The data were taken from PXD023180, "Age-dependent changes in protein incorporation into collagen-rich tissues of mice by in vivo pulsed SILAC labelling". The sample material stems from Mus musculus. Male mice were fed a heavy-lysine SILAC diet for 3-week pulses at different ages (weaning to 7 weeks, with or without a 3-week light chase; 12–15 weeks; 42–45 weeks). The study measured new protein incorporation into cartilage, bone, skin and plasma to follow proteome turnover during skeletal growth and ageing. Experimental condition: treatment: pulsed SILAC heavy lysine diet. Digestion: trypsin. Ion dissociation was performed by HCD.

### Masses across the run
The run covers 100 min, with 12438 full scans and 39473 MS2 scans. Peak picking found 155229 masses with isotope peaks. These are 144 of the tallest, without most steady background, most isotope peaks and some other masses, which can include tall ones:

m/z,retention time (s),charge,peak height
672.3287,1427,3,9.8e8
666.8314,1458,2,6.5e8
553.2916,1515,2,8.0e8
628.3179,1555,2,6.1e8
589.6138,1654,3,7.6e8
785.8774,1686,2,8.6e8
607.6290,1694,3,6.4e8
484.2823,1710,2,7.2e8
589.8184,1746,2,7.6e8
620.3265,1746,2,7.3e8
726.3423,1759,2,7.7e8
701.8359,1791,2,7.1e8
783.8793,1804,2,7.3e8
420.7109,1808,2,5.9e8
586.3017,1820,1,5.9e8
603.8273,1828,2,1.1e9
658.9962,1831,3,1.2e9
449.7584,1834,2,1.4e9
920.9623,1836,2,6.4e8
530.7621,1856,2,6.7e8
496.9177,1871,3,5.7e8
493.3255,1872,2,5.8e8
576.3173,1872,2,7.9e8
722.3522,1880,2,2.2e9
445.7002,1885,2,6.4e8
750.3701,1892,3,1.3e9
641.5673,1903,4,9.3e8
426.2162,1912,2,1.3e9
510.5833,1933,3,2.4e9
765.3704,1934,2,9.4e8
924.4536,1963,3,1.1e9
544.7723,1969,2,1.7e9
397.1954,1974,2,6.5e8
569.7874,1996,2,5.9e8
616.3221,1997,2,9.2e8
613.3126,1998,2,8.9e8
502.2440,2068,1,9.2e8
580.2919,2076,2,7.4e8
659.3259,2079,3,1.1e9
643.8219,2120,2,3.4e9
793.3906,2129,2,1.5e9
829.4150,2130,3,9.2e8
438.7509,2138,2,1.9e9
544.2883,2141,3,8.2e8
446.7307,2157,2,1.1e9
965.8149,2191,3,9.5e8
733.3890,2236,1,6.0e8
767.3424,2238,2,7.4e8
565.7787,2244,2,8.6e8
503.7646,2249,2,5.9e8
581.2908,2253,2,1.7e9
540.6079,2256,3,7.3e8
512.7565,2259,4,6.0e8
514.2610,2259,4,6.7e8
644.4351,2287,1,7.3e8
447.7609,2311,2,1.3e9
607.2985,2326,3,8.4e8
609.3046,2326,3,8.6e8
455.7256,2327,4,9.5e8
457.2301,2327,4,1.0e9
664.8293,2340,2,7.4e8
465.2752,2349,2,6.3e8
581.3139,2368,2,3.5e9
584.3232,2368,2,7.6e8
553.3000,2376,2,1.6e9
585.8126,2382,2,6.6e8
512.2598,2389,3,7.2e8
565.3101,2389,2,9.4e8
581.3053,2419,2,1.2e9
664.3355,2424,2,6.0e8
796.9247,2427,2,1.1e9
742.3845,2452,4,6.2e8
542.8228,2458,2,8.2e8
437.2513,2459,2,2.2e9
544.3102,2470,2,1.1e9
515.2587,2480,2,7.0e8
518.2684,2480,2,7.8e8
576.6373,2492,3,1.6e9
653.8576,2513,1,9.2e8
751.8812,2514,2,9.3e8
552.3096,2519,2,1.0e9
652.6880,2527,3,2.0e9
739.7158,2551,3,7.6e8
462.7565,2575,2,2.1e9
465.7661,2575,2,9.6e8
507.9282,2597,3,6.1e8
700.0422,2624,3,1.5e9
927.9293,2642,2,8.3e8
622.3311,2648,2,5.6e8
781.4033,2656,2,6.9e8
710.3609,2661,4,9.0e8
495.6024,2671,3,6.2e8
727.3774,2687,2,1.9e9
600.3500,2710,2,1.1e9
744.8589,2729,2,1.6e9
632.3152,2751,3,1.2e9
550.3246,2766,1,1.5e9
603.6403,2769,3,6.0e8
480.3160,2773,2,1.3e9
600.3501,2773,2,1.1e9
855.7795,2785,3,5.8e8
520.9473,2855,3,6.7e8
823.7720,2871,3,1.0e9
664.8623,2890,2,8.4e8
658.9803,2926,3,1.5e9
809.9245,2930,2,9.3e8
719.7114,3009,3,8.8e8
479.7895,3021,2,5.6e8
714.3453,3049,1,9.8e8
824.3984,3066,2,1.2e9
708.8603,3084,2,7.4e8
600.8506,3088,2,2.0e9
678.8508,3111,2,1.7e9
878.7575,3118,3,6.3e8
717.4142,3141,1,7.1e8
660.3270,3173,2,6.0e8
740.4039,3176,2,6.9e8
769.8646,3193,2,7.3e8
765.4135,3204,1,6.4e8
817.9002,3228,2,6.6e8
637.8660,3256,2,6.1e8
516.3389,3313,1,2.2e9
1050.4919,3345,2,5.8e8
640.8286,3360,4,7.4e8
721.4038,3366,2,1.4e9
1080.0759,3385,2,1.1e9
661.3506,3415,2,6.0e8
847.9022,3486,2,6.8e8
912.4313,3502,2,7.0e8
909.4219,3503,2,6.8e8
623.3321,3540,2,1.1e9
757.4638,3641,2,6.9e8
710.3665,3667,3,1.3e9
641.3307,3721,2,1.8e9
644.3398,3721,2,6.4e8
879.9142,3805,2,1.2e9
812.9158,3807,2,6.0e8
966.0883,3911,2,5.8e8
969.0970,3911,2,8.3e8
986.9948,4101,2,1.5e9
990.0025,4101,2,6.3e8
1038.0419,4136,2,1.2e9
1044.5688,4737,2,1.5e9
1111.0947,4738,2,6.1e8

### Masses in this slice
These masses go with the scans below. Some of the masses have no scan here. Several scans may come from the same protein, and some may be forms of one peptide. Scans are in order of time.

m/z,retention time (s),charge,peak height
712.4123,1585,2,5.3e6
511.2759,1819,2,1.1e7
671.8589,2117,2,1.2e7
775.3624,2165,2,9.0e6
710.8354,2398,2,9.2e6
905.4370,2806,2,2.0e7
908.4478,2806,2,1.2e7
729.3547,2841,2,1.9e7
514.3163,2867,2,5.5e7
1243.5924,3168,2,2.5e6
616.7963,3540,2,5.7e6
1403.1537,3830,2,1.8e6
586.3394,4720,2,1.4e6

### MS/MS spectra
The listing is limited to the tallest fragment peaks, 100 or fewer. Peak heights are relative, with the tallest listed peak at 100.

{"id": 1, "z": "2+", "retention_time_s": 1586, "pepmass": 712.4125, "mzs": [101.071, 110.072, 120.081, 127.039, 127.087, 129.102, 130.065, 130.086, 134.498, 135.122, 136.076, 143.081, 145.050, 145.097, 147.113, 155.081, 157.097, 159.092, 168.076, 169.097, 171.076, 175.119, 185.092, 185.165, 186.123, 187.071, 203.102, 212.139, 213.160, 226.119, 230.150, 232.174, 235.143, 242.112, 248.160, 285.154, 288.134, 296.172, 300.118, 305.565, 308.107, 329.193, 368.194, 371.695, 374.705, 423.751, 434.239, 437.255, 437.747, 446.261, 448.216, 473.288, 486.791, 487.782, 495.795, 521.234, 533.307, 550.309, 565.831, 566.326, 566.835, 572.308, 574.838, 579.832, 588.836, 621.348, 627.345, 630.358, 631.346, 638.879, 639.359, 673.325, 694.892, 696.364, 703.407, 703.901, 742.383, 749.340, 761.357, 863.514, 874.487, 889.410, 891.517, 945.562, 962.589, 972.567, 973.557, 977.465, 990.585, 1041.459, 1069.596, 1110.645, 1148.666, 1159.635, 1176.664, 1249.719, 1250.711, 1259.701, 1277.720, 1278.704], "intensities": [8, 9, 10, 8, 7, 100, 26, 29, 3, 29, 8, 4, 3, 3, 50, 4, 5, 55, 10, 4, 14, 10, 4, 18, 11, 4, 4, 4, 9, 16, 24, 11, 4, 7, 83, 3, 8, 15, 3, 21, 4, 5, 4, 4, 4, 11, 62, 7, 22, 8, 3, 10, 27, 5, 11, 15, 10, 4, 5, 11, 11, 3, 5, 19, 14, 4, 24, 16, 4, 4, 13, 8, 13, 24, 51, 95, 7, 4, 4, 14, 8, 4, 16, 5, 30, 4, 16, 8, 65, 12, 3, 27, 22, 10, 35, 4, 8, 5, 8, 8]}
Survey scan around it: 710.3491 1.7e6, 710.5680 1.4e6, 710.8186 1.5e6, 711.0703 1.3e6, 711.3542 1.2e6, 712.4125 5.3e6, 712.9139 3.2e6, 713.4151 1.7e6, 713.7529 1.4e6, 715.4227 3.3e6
Peptide candidates:
1) QGKPRPQVVWTK: 80%
From: Myosin-binding protein C, fast-type (Mybpc2, Q5XKE0), if the peptide is right
Peak annotations: 101.071 -> a1, 129.102 -> y1-H2O, 130.086 -> y1-NH3, 147.113 -> y1, 159.092 -> W immonium, 168.076 -> b2-H2O, 186.123 -> internal GK, 226.119 -> internal PQ, 230.150 -> y2-H2O, 248.160 -> y2, 288.134 -> internal WT, 296.172 -> b3-H2O, 434.239 -> y3, 437.255 -> b8-H2O++, 437.747 -> b8-NH3++, 446.261 -> b8++, 486.791 -> b9-H2O++, 495.795 -> b9++, 533.307 -> y4, 550.309 -> b5-NH3, 579.832 -> b10-H2O++, 588.836 -> b10++, 630.358 -> b11-H2O++, 639.359 -> b11++, 703.407 -> p-H2O++, 703.901 -> p-NH3++, 874.487 -> b8-NH3, 891.517 -> b8, 962.589 -> a9, 972.567 -> b9-H2O, 973.557 -> b9-NH3, 990.585 -> b9, 1110.645 -> y9, 1148.666 -> a10, 1159.635 -> b10-NH3, 1176.664 -> b10, 1249.719 -> a11, 1259.701 -> b11-H2O, 1277.720 -> b11

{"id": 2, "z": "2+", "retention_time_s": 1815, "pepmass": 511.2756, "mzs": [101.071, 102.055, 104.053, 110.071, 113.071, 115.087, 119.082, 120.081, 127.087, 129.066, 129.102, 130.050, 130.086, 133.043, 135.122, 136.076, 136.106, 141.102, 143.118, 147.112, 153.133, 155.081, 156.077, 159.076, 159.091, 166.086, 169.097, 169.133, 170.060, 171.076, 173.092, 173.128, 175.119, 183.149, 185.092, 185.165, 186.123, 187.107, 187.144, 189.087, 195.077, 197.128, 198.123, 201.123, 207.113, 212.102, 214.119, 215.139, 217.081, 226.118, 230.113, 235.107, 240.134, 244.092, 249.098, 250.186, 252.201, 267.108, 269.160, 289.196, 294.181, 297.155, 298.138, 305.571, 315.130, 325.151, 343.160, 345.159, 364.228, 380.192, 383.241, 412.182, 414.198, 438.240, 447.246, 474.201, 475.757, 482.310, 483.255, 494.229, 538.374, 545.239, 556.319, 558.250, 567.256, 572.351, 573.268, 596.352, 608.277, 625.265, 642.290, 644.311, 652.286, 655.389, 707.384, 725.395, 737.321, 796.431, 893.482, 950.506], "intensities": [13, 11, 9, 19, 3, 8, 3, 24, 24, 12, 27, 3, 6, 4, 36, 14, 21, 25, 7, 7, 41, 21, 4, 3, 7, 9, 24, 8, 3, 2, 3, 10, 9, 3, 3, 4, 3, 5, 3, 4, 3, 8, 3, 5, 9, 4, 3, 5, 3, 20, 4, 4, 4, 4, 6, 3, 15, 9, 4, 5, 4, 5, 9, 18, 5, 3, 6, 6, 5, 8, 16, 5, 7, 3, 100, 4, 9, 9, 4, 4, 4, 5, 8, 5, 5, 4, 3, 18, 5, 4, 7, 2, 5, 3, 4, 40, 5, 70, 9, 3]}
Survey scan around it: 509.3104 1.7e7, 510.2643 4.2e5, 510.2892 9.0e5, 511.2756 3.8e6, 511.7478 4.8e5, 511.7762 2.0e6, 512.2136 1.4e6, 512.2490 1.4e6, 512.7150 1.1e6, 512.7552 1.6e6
Peptide candidates:
1) AGPAENVMVK(+6.02): 99%
From: Myosin-binding protein C, fast-type (Mybpc2, Q5XKE0)
Peak annotations: 101.071 -> a2, 102.055 -> E immonium, 104.053 -> M immonium, 127.087 -> internal GP-CO, 129.066 -> b2, 135.122 -> y1-H2O, 136.106 -> y1-NH3, 141.102 -> internal PA-CO, 153.133 -> y1, 155.081 -> internal GP, 169.097 -> internal PA, 186.123 -> internal NV-CO, 198.123 -> a3, 214.119 -> internal NV, 226.118 -> b3, 244.092 -> internal EN, 252.201 -> y2, 269.160 -> a4, 297.155 -> b4, 298.138 -> internal PAE, 315.130 -> internal AEN, 325.151 -> internal ENV-H2O, 343.160 -> internal ENV, 345.159 -> internal NVM, 383.241 -> y3, 412.182 -> internal PAEN, 414.198 -> internal AENV, 438.240 -> y8-H2O++, 447.246 -> y8++, 474.201 -> internal ENVM, 475.757 -> y9++, 482.310 -> y4, 596.352 -> y5, 642.290 -> internal PAENVM, 707.384 -> y6-H2O, 725.395 -> y6, 796.431 -> y7, 893.482 -> y8, 950.506 -> y9

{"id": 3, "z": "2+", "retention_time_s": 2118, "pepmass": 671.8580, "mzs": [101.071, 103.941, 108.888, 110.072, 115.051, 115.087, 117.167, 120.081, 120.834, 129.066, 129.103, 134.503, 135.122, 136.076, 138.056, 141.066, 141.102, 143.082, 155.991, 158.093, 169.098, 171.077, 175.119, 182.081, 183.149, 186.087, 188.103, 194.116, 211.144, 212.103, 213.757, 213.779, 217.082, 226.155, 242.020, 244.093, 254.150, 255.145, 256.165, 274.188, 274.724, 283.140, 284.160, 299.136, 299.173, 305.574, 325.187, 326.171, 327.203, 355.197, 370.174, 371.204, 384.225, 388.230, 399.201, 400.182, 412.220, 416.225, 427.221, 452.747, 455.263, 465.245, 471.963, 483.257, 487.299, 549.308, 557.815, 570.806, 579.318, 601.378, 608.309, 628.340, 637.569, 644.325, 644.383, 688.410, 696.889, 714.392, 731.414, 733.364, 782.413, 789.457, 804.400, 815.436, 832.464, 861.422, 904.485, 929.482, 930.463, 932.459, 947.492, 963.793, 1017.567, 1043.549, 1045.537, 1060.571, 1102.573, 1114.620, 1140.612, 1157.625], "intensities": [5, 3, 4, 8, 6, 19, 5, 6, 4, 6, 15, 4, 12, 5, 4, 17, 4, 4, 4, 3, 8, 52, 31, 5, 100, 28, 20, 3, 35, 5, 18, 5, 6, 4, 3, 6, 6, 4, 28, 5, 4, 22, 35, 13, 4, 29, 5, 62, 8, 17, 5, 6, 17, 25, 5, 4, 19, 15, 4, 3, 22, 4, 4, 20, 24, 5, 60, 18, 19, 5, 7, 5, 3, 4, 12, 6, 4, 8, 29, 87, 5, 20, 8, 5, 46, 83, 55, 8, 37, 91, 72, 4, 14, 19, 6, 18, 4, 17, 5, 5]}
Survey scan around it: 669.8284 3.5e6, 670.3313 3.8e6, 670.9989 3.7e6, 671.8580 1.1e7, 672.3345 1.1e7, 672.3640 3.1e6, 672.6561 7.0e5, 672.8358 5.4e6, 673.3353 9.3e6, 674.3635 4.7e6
Peptide candidates:
1) GGAPLDTSR(+0.98)VNVR: 90%
From: Myosin-binding protein C, fast-type (Mybpc2, Q5XKE0)
Peak annotations: 115.051 -> b2, 158.093 -> a3, 175.119 -> y1, 186.087 -> b3, 255.145 -> a4, 274.188 -> y2, 283.140 -> b4, 326.171 -> internal PLD, 371.204 -> y3-NH3, 388.230 -> y3, 427.221 -> internal PLDT, 465.245 -> y8-H2O++, 487.299 -> y4, 570.806 -> y10-NH3++, 579.318 -> y10++, 644.383 -> y5, 714.392 -> y6-NH3, 731.414 -> y6, 815.436 -> y7-NH3, 832.464 -> y7, 929.482 -> y8-H2O, 930.463 -> y8-NH3, 947.492 -> y8, 1043.549 -> y9-NH3, 1060.571 -> y9, 1140.612 -> y10-NH3, 1157.625 -> y10

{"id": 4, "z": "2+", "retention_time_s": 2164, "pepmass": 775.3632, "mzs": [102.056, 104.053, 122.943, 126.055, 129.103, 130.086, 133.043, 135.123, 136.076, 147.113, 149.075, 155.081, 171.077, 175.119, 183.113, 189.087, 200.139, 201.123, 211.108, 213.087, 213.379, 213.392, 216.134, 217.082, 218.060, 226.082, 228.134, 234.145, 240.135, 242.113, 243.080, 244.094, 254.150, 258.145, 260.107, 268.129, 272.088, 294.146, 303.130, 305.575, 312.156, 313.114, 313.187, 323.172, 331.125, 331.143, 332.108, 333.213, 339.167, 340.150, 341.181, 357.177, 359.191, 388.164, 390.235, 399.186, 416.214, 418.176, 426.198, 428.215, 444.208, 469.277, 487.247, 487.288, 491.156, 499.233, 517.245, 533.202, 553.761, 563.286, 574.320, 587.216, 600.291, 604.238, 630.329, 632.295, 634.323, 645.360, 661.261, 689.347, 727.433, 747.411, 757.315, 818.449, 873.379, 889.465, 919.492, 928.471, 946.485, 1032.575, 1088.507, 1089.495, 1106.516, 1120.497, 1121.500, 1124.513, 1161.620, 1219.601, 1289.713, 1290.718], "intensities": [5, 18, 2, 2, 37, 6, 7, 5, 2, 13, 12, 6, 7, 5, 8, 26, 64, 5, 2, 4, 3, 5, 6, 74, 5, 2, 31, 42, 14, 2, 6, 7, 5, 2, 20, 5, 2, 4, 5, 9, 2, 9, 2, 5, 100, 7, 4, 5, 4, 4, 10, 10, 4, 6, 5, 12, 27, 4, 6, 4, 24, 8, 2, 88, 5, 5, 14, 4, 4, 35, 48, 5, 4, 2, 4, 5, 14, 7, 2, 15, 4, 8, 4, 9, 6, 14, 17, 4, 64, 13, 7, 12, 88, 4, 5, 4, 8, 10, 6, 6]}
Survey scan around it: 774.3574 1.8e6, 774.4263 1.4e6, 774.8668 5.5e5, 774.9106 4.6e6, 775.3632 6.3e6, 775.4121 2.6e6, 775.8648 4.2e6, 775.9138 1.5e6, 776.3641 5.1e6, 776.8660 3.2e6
Peptide candidates:
1) SENIC(+57.02)GLSDSPGVSK: 99%
From: Myosin-binding protein C, fast-type (Mybpc2, Q5XKE0)
Peak annotations: 102.056 -> E immonium, 129.103 -> y1-H2O, 130.086 -> y1-NH3, 133.043 -> C(cam) immonium, 147.113 -> y1, 155.081 -> internal PG, 183.113 -> internal LS-H2O, 189.087 -> a2, 200.139 -> internal NI-CO, 201.123 -> internal LS, 216.134 -> y2-H2O, 217.082 -> b2, 218.060 -> internal C(+57.02)G, 226.082 -> internal EN-H2O, 228.134 -> internal NI, 234.145 -> y2, 240.135 -> internal GLS-H2O, 242.113 -> internal SPG, 244.094 -> internal EN, 254.150 -> internal PGV, 258.145 -> internal GLS, 303.130 -> a3, 313.114 -> b3-H2O, 331.125 -> b3, 331.143 -> internal IC(+57.02)G, 333.213 -> y3, 339.167 -> internal ENI-H2O, 341.181 -> internal SPGV, 357.177 -> internal ENI, 388.164 -> internal NIC(+57.02), 390.235 -> y4, 416.214 -> a4, 418.176 -> internal C(+57.02)GLS, 426.198 -> b4-H2O, 444.208 -> b4, 469.277 -> y5-H2O, 487.288 -> y5, 553.761 -> y11++, 574.320 -> y6, 587.216 -> b5-NH3, 604.238 -> b5, 661.261 -> b6, 689.347 -> y7, 757.315 -> b7-NH3, 889.465 -> y9, 928.471 -> y10-H2O, 946.485 -> y10, 1088.507 -> y11-H2O, 1089.495 -> y11-NH3, 1106.516 -> y11, 1219.601 -> y12

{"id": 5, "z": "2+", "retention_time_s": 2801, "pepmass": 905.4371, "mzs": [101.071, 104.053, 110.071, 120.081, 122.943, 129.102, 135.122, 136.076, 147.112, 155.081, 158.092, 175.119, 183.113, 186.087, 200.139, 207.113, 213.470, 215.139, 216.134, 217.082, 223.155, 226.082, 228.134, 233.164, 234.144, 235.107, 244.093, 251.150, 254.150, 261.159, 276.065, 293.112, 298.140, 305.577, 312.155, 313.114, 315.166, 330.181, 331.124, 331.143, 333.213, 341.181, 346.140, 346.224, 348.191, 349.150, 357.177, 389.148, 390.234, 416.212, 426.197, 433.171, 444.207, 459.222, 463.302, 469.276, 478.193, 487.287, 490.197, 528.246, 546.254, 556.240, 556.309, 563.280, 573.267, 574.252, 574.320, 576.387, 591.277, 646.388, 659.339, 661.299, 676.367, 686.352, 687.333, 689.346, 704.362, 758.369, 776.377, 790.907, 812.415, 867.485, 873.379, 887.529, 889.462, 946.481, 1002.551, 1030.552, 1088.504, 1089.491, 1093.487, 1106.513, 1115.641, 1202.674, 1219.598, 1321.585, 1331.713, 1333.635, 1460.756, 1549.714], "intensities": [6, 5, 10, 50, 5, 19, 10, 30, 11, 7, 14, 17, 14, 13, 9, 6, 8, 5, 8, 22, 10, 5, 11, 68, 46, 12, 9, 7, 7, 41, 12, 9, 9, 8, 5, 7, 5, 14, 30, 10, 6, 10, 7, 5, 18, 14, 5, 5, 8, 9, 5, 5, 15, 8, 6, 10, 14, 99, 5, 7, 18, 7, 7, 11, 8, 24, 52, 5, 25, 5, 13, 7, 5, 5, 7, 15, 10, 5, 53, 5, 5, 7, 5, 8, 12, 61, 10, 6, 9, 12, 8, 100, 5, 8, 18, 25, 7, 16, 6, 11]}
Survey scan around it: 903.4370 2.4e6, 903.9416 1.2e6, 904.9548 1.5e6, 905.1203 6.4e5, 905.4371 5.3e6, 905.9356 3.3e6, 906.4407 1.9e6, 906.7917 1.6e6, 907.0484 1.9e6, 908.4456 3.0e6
Against scan 4, the neutral mass is about 260.15 Da heavier. Recurring here: that scan's y4, y5, y6, y7, y9, y10, y11 and y12. Moved by the same mass: that scan's b3 to 591.277 (b5 here), b4 to 704.362 (b6 here).
Peptide candidates:
1) IFSENIC(+57.02)GLSDSPGVSK: 99%
From: Myosin-binding protein C, fast-type (Mybpc2, Q5XKE0)
Peak annotations: 120.081 -> F immonium, 129.102 -> y1-H2O, 147.112 -> y1, 155.081 -> internal PG, 200.139 -> internal NI-CO, 207.113 -> internal FS-CO, 216.134 -> y2-H2O, 217.082 -> internal SE, 226.082 -> internal EN-H2O, 228.134 -> internal NI, 233.164 -> a2, 234.144 -> y2, 235.107 -> internal FS, 244.093 -> internal EN, 254.150 -> internal PGV, 261.159 -> b2, 313.114 -> internal SEN-H2O, 330.181 -> b3-H2O, 331.124 -> internal SEN, 331.143 -> internal IC(+57.02)G, 333.213 -> y3, 341.181 -> internal SPGV, 348.191 -> b3, 357.177 -> internal ENI, 390.234 -> y4, 444.207 -> internal SENI, 459.222 -> b4-H2O, 469.276 -> y5-H2O, 487.287 -> y5, 556.309 -> y6-H2O, 563.280 -> a5, 573.267 -> b5-H2O, 574.252 -> b5-NH3, 574.320 -> y6, 591.277 -> b5, 676.367 -> a6, 686.352 -> b6-H2O, 687.333 -> b6-NH3, 689.346 -> y7, 704.362 -> b6, 758.369 -> y8-H2O, 776.377 -> y8, 889.462 -> y9, 946.481 -> y10, 1088.504 -> y11-H2O, 1089.491 -> y11-NH3, 1106.513 -> y11, 1219.598 -> y12, 1333.635 -> y13, 1549.714 -> y15
Probably mixed in: NAYEESLDQLETLKR, 2+, precursor 904.96. Ions: 175.119 -> y1, 186.087 -> b2, 349.150 -> b3, 478.193 -> b4, 646.388 -> y5, 887.529 -> y7, 1002.551 -> y8, 1115.641 -> y9, 1202.674 -> y10, 1331.713 -> y11, 1460.756 -> y12

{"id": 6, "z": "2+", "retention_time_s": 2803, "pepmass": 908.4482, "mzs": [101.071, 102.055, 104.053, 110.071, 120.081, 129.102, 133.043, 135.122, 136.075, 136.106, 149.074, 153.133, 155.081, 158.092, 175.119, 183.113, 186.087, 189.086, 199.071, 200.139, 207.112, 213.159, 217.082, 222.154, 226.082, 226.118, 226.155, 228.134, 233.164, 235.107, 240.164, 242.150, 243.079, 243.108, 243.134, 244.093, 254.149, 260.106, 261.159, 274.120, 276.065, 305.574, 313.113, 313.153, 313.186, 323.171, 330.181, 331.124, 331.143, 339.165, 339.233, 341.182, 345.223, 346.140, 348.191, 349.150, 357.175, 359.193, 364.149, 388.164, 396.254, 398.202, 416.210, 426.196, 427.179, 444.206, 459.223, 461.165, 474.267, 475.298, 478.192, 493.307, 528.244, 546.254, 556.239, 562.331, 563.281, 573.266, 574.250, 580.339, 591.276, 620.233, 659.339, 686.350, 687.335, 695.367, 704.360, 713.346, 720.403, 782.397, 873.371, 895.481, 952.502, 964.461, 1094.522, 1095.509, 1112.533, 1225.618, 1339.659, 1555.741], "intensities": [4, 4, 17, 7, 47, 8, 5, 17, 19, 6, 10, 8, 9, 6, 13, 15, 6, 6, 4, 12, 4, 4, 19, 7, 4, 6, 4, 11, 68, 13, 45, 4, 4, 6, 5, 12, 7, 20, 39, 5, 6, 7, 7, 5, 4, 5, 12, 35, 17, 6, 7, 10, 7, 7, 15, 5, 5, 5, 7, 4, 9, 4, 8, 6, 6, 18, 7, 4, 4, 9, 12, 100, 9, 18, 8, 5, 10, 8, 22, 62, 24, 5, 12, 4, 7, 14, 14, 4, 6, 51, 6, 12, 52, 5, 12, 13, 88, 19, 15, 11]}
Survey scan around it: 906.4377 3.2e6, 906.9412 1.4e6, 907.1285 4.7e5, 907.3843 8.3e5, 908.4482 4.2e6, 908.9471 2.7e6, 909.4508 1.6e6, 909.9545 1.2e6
Compared with scan 5, the neutral mass is about 6.02 Da heavier. The peaks in common include scan 5's b2, b3, b5 and b6. Shifted by that mass: scan 5's y1 to 153.133, y2 to 240.164, y3 to 339.233, y4 to 396.254, y5 to 493.307.
Peptide candidates:
1) IFSENIC(+57.02)GLSDSPGVSK(+6.02): 99%
From: Myosin-binding protein C, fast-type (Mybpc2, Q5XKE0)
Peak annotations: 102.055 -> E immonium, 120.081 -> F immonium, 133.043 -> C(cam) immonium, 135.122 -> y1-H2O, 136.106 -> y1-NH3, 153.133 -> y1, 155.081 -> internal PG, 189.086 -> internal SE-CO, 199.071 -> internal SE-H2O, 200.139 -> internal NI-CO, 207.112 -> internal FS-CO, 217.082 -> internal SE, 222.154 -> y2-H2O, 226.082 -> internal EN-H2O, 228.134 -> internal NI, 233.164 -> a2, 235.107 -> internal FS, 240.164 -> y2, 244.093 -> internal EN, 254.149 -> internal PGV, 261.159 -> b2, 274.120 -> internal IC(+57.02), 313.113 -> internal SEN-H2O, 330.181 -> b3-H2O, 331.124 -> internal SEN, 331.143 -> internal IC(+57.02)G, 339.165 -> internal ENI-H2O, 339.233 -> y3, 341.182 -> internal SPGV, 346.140 -> internal FSE-H2O, 348.191 -> b3, 357.175 -> internal ENI, 364.149 -> internal FSE, 388.164 -> internal NIC(+57.02), 396.254 -> y4, 444.206 -> internal SENI, 459.223 -> b4-H2O, 475.298 -> y5-H2O, 478.192 -> internal FSEN, 493.307 -> y5, 562.331 -> y6-H2O, 563.281 -> a5, 573.266 -> b5-H2O, 574.250 -> b5-NH3, 580.339 -> y6, 591.276 -> b5, 686.350 -> b6-H2O, 687.335 -> b6-NH3, 695.367 -> y7, 704.360 -> b6, 782.397 -> y8, 895.481 -> y9, 952.502 -> y10, 1094.522 -> y11-H2O, 1095.509 -> y11-NH3, 1112.533 -> y11, 1225.618 -> y12, 1339.659 -> y13, 1555.741 -> y15

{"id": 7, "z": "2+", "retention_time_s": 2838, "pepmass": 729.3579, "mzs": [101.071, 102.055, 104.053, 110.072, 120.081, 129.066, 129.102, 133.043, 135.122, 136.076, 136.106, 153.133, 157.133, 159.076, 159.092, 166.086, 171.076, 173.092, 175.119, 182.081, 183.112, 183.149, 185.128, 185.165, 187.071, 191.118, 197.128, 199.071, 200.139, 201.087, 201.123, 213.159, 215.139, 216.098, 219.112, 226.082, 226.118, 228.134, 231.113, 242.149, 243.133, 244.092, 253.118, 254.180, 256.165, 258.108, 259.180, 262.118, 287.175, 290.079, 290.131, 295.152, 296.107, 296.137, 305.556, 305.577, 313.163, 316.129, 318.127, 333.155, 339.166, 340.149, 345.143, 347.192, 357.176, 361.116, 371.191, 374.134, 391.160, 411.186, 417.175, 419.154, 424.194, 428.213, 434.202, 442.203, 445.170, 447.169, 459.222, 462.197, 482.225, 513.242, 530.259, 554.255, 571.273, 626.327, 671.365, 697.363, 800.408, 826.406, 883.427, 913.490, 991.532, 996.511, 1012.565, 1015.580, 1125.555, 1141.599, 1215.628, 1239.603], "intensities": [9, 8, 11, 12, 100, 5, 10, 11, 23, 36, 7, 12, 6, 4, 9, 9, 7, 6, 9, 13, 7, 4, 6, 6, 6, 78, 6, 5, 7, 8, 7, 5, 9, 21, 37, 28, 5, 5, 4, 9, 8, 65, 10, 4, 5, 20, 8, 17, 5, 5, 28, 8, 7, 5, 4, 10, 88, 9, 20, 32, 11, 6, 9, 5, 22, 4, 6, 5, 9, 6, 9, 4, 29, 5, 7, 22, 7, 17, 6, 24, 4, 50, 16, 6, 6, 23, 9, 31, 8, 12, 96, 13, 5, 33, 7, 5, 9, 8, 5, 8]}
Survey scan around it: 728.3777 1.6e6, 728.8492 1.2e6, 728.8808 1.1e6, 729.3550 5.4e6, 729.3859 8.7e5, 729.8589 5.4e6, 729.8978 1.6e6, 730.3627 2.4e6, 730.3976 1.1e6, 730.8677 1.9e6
Peptide candidates:
1) AFNELGEALAEC(+57.02)K(+6.02): 99%
From: Myosin-binding protein C, fast-type (Mybpc2, Q5XKE0)
Peak annotations: 102.055 -> E immonium, 120.081 -> F immonium, 133.043 -> C(cam) immonium, 135.122 -> y1-H2O, 136.106 -> y1-NH3, 153.133 -> y1, 157.133 -> internal AL-CO, 159.076 -> internal GE-CO, 173.092 -> internal EA-CO, 185.128 -> internal AL, 187.071 -> internal GE, 191.118 -> a2, 201.087 -> internal EA, 215.139 -> internal EL-CO, 216.098 -> internal NE-CO, 219.112 -> b2, 226.082 -> internal NE-H2O, 243.133 -> internal EL, 244.092 -> internal NE, 256.165 -> internal ALA, 258.108 -> internal GEA, 262.118 -> internal FN, 290.079 -> internal EC(+57.02), 295.152 -> y2-H2O, 296.137 -> y2-NH3, 313.163 -> y2, 316.129 -> b3-NH3, 333.155 -> b3, 339.166 -> internal NEL-H2O, 357.176 -> internal NEL, 361.116 -> internal AEC(+57.02), 371.191 -> internal LGEA, 391.160 -> internal FNE, 424.194 -> y3-H2O, 434.202 -> a4, 442.203 -> y3, 445.170 -> b4-NH3, 462.197 -> b4, 513.242 -> y4, 626.327 -> y5, 697.363 -> y6, 826.406 -> y7, 883.427 -> y8, 996.511 -> y9, 1125.555 -> y10, 1239.603 -> y11

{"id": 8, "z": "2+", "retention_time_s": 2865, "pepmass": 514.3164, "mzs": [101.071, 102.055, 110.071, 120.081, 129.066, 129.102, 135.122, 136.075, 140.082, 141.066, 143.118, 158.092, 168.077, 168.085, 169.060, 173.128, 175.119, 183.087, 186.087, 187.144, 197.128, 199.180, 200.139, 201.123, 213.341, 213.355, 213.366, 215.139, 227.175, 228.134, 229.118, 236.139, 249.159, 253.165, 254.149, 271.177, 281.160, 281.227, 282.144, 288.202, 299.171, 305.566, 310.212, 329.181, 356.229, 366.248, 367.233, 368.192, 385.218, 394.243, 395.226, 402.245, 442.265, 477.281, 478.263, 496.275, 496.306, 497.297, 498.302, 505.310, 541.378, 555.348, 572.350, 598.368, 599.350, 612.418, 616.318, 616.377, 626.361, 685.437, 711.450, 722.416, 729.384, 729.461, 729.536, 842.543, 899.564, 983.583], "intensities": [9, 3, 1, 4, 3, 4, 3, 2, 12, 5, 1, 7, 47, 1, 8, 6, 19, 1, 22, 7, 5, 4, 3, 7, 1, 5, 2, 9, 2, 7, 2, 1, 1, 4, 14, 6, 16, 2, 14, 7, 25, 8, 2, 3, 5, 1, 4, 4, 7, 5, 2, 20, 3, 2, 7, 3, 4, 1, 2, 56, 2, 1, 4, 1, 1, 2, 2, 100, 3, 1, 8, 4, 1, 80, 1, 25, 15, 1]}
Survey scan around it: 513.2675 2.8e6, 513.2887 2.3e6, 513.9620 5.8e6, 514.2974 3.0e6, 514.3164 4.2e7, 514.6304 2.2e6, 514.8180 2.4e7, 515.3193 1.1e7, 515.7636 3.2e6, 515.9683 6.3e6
Peptide candidates:
1) QGILTLNIR: 99%
From: Myosin-binding protein C, fast-type (Mybpc2, Q5XKE0)
Peak annotations: 101.071 -> a1, 158.092 -> a2, 168.077 -> b2-H2O, 169.060 -> b2-NH3, 175.119 -> y1, 186.087 -> b2, 187.144 -> internal LT-CO, 197.128 -> internal LT-H2O, 199.180 -> internal IL-CO, 200.139 -> internal LN-CO, 215.139 -> internal LT, 227.175 -> internal IL, 228.134 -> internal LN, 271.177 -> a3, 281.160 -> b3-H2O, 282.144 -> b3-NH3, 288.202 -> y2, 299.171 -> b3, 329.181 -> internal TLN, 356.229 -> y6-H2O++, 385.218 -> y3-NH3, 394.243 -> b4-H2O, 395.226 -> b4-NH3, 402.245 -> y3, 442.265 -> internal LTLN, 496.275 -> b5-NH3, 498.302 -> y4-NH3, 505.310 -> p-H2O++, 598.368 -> y5-H2O, 599.350 -> y5-NH3, 616.377 -> y5, 711.450 -> y6-H2O, 722.416 -> b7-H2O, 729.461 -> y6, 842.543 -> y7, 899.564 -> y8

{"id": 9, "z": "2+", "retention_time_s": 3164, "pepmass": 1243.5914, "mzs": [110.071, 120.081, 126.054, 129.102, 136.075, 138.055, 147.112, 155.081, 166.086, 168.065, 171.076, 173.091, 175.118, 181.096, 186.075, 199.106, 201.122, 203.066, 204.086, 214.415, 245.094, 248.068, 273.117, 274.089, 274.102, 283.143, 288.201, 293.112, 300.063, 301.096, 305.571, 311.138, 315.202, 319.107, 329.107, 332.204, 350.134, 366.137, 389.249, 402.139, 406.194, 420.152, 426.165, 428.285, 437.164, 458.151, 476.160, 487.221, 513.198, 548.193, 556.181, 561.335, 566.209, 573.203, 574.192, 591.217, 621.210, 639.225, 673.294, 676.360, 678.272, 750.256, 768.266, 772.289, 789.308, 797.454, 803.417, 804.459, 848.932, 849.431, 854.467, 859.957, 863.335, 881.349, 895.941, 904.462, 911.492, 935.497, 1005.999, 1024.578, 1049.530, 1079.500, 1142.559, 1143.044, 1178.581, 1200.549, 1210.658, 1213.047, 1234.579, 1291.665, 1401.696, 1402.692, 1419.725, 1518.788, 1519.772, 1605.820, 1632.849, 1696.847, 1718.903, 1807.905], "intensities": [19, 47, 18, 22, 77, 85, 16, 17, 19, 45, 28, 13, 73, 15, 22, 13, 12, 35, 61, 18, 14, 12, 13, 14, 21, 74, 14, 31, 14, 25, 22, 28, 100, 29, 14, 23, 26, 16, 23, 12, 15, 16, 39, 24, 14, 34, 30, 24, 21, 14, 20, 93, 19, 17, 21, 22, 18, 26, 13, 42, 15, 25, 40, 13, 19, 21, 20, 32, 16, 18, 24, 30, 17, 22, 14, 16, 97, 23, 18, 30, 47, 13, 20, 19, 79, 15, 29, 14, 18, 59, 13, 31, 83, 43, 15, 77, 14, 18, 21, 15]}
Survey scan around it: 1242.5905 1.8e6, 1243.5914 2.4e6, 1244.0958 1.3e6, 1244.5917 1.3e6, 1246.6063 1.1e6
Peptide candidates:
1) SDSGEYELSVQIENMKDTATIR: 99%
From: Myosin-binding protein C, fast-type (Mybpc2, Q5XKE0)
Peak annotations: 136.075 -> Y immonium, 155.081 -> internal TA-H2O, 173.091 -> internal TA, 175.118 -> y1, 201.122 -> internal LS, 203.066 -> b2, 274.102 -> internal SGE, 288.201 -> y2, 293.112 -> internal EY, 329.107 -> b4-H2O, 350.134 -> internal GEY, 389.249 -> y3, 406.194 -> internal YEL, 437.164 -> internal SGEY, 458.151 -> b5-H2O, 476.160 -> b5, 561.335 -> y5, 621.210 -> b6-H2O, 639.225 -> b6, 676.360 -> y6, 750.256 -> b7-H2O, 768.266 -> b7, 803.417 -> y14++, 804.459 -> y7, 859.957 -> y15++, 863.335 -> b8-H2O, 881.349 -> b8, 935.497 -> y8, 1005.999 -> y17++, 1049.530 -> y9, 1142.559 -> y20++, 1178.581 -> y10, 1234.579 -> p-H2O++, 1291.665 -> y11, 1402.692 -> y12-NH3, 1419.725 -> y12, 1518.788 -> y13, 1605.820 -> y14, 1718.903 -> y15

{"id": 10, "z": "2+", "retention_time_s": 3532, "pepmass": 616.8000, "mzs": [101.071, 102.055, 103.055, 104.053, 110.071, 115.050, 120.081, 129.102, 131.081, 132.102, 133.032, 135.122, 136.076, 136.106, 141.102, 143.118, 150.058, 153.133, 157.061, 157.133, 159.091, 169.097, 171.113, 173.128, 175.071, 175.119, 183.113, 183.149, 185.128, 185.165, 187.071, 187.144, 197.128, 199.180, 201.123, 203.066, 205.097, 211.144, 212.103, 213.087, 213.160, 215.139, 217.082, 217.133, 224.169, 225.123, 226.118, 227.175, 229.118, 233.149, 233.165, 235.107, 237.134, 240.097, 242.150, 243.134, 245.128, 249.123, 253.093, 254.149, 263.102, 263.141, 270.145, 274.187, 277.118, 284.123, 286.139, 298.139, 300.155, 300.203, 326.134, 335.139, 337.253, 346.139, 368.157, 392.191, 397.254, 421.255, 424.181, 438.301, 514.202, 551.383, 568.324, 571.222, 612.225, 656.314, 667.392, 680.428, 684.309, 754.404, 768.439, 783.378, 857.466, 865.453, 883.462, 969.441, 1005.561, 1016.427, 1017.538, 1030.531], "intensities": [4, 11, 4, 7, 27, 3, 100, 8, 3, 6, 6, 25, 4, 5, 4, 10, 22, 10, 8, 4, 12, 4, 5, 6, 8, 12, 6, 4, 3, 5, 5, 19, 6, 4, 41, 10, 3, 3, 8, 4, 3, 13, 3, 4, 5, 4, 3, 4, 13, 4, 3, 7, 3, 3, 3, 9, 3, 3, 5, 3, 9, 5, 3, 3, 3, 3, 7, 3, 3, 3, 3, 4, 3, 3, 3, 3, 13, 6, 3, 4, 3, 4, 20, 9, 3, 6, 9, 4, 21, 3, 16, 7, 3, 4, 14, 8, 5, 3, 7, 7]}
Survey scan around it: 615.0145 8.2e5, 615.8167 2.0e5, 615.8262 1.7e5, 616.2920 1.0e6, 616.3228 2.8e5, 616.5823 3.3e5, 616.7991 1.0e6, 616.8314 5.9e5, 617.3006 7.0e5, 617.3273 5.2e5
Peptide candidates:
1) SDFDTVFFVR: 99%
From: Myosin-binding protein C, fast-type (Mybpc2, Q5XKE0)
Peak annotations: 120.081 -> F immonium, 175.071 -> a2, 175.119 -> y1, 203.066 -> b2, 274.187 -> y2, 421.255 -> y3, 568.324 -> y4, 667.392 -> y5, 768.439 -> y6, 865.453 -> y7-H2O, 883.462 -> y7, 1030.531 -> y8

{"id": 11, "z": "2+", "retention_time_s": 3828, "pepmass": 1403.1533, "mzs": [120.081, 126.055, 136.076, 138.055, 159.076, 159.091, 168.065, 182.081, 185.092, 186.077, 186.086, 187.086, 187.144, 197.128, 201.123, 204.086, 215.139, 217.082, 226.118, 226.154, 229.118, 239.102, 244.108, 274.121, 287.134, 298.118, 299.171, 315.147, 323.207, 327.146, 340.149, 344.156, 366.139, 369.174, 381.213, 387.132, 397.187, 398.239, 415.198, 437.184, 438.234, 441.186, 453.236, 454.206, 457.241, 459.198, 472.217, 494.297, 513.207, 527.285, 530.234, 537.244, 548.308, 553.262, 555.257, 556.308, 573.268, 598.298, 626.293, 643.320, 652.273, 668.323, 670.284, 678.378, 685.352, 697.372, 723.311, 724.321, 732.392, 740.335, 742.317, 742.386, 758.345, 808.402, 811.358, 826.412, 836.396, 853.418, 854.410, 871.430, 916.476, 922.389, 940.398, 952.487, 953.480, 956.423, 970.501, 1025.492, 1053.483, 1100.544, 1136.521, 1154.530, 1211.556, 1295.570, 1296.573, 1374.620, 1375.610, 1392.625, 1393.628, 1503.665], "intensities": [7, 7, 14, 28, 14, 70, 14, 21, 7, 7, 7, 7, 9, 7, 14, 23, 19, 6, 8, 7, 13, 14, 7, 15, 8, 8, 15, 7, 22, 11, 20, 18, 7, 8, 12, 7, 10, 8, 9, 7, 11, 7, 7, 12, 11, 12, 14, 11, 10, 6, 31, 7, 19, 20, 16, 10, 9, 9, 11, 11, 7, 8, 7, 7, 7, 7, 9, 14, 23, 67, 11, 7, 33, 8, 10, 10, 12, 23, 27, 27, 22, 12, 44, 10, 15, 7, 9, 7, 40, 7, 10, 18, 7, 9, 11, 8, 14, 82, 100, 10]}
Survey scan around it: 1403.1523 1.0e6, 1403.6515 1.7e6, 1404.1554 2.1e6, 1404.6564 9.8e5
Peptide candidates:
1) EVWGTNALVEWQPPKDDGNSEITGY: 99%
From: Myosin-binding protein C, fast-type (Mybpc2, Q5XKE0)
Peak annotations: 136.076 -> Y immonium, 159.091 -> W immonium, 182.081 -> y1, 201.123 -> a2, 229.118 -> b2, 239.102 -> y2, 287.134 -> internal TNA, 299.171 -> internal NAL, 323.207 -> internal PPK, 340.149 -> y3, 344.156 -> internal GTNA, 397.187 -> b3-H2O, 398.239 -> internal NALV, 415.198 -> b3, 438.234 -> internal PPKD, 453.236 -> y4, 454.206 -> b4-H2O, 459.198 -> internal WGTN, 472.217 -> b4, 553.262 -> internal PPKDD, 555.257 -> b5-H2O, 573.268 -> b5, 670.284 -> b6-NH3, 740.335 -> b7-H2O, 758.345 -> b7, 853.418 -> b8-H2O, 854.410 -> b8-NH3, 871.430 -> b8, 952.487 -> b9-H2O, 953.480 -> b9-NH3, 970.501 -> b9, 1295.570 -> y12, 1296.573 -> y12 isotope, 1374.620 -> y13-H2O, 1375.610 -> y13-NH3, 1392.625 -> y13, 1393.628 -> y13 isotope, 1503.665 -> y14-NH3

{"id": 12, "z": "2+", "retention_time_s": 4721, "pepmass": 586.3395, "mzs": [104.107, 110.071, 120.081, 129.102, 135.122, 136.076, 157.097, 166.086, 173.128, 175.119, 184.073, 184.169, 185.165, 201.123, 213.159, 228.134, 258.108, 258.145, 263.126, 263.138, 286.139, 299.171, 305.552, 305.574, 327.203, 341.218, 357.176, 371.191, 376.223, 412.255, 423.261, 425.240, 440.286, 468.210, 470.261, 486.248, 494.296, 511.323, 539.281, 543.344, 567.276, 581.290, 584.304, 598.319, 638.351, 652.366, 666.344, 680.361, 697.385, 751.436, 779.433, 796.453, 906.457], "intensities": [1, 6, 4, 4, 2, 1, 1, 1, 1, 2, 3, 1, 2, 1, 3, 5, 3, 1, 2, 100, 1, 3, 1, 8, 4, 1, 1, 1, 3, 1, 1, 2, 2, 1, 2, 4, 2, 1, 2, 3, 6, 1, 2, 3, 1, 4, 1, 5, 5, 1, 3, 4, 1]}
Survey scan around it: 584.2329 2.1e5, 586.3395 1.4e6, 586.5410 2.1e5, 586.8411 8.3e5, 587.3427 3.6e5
Peptide candidates:
1) VGEALNLVIPF: 99%
From: Myosin-binding protein C, fast-type (Mybpc2, Q5XKE0)
Peak annotations: 120.081 -> F immonium, 129.102 -> a2, 157.097 -> b2, 166.086 -> y1, 185.165 -> internal LV-CO, 213.159 -> internal LV, 228.134 -> internal LN, 258.108 -> internal GEA, 258.145 -> a3, 263.138 -> y2, 286.139 -> b3, 299.171 -> internal ALN, 327.203 -> internal NLV, 341.218 -> internal LNL, 357.176 -> b4, 371.191 -> internal GEAL, 376.223 -> y3, 412.255 -> internal ALNL, 440.286 -> internal LNLV, 470.261 -> b5, 567.276 -> b6-NH3, 584.304 -> b6, 680.361 -> b7-NH3, 697.385 -> b7, 779.433 -> b8-NH3, 796.453 -> b8

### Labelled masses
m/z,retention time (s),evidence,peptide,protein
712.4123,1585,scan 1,QGKPRPQVVWTK (uncertain),"Mybpc2, if the peptide is right"
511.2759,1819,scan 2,AGPAENVMVK(+6.02),Mybpc2
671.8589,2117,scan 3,GGAPLDTSR(+0.98)VNVR,Mybpc2
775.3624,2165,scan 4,SENIC(+57.02)GLSDSPGVSK,Mybpc2
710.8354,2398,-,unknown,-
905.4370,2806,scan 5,IFSENIC(+57.02)GLSDSPGVSK,Mybpc2
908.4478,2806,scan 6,IFSENIC(+57.02)GLSDSPGVSK(+6.02),Mybpc2
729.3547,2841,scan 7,AFNELGEALAEC(+57.02)K(+6.02),Mybpc2
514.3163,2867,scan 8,QGILTLNIR,Mybpc2
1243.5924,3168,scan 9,SDSGEYELSVQIENMKDTATIR,Mybpc2
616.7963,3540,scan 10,SDFDTVFFVR,Mybpc2
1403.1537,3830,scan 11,EVWGTNALVEWQPPKDDGNSEITGY,Mybpc2
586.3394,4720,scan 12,VGEALNLVIPF,Mybpc2

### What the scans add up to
- Scans 2, 3, 4, 5, 6, 7, 8, 9, 10, 11 and 12: 10 peptides of Myosin-binding protein C, fast-type (Mybpc2, Q5XKE0). These scans cover residues 849-859, 872-884, 886-895, 900-921, 928-962, 1001-1017, 1095-1103 and 1117-1129 of its 1136 residues. Scan 1 may belong here too.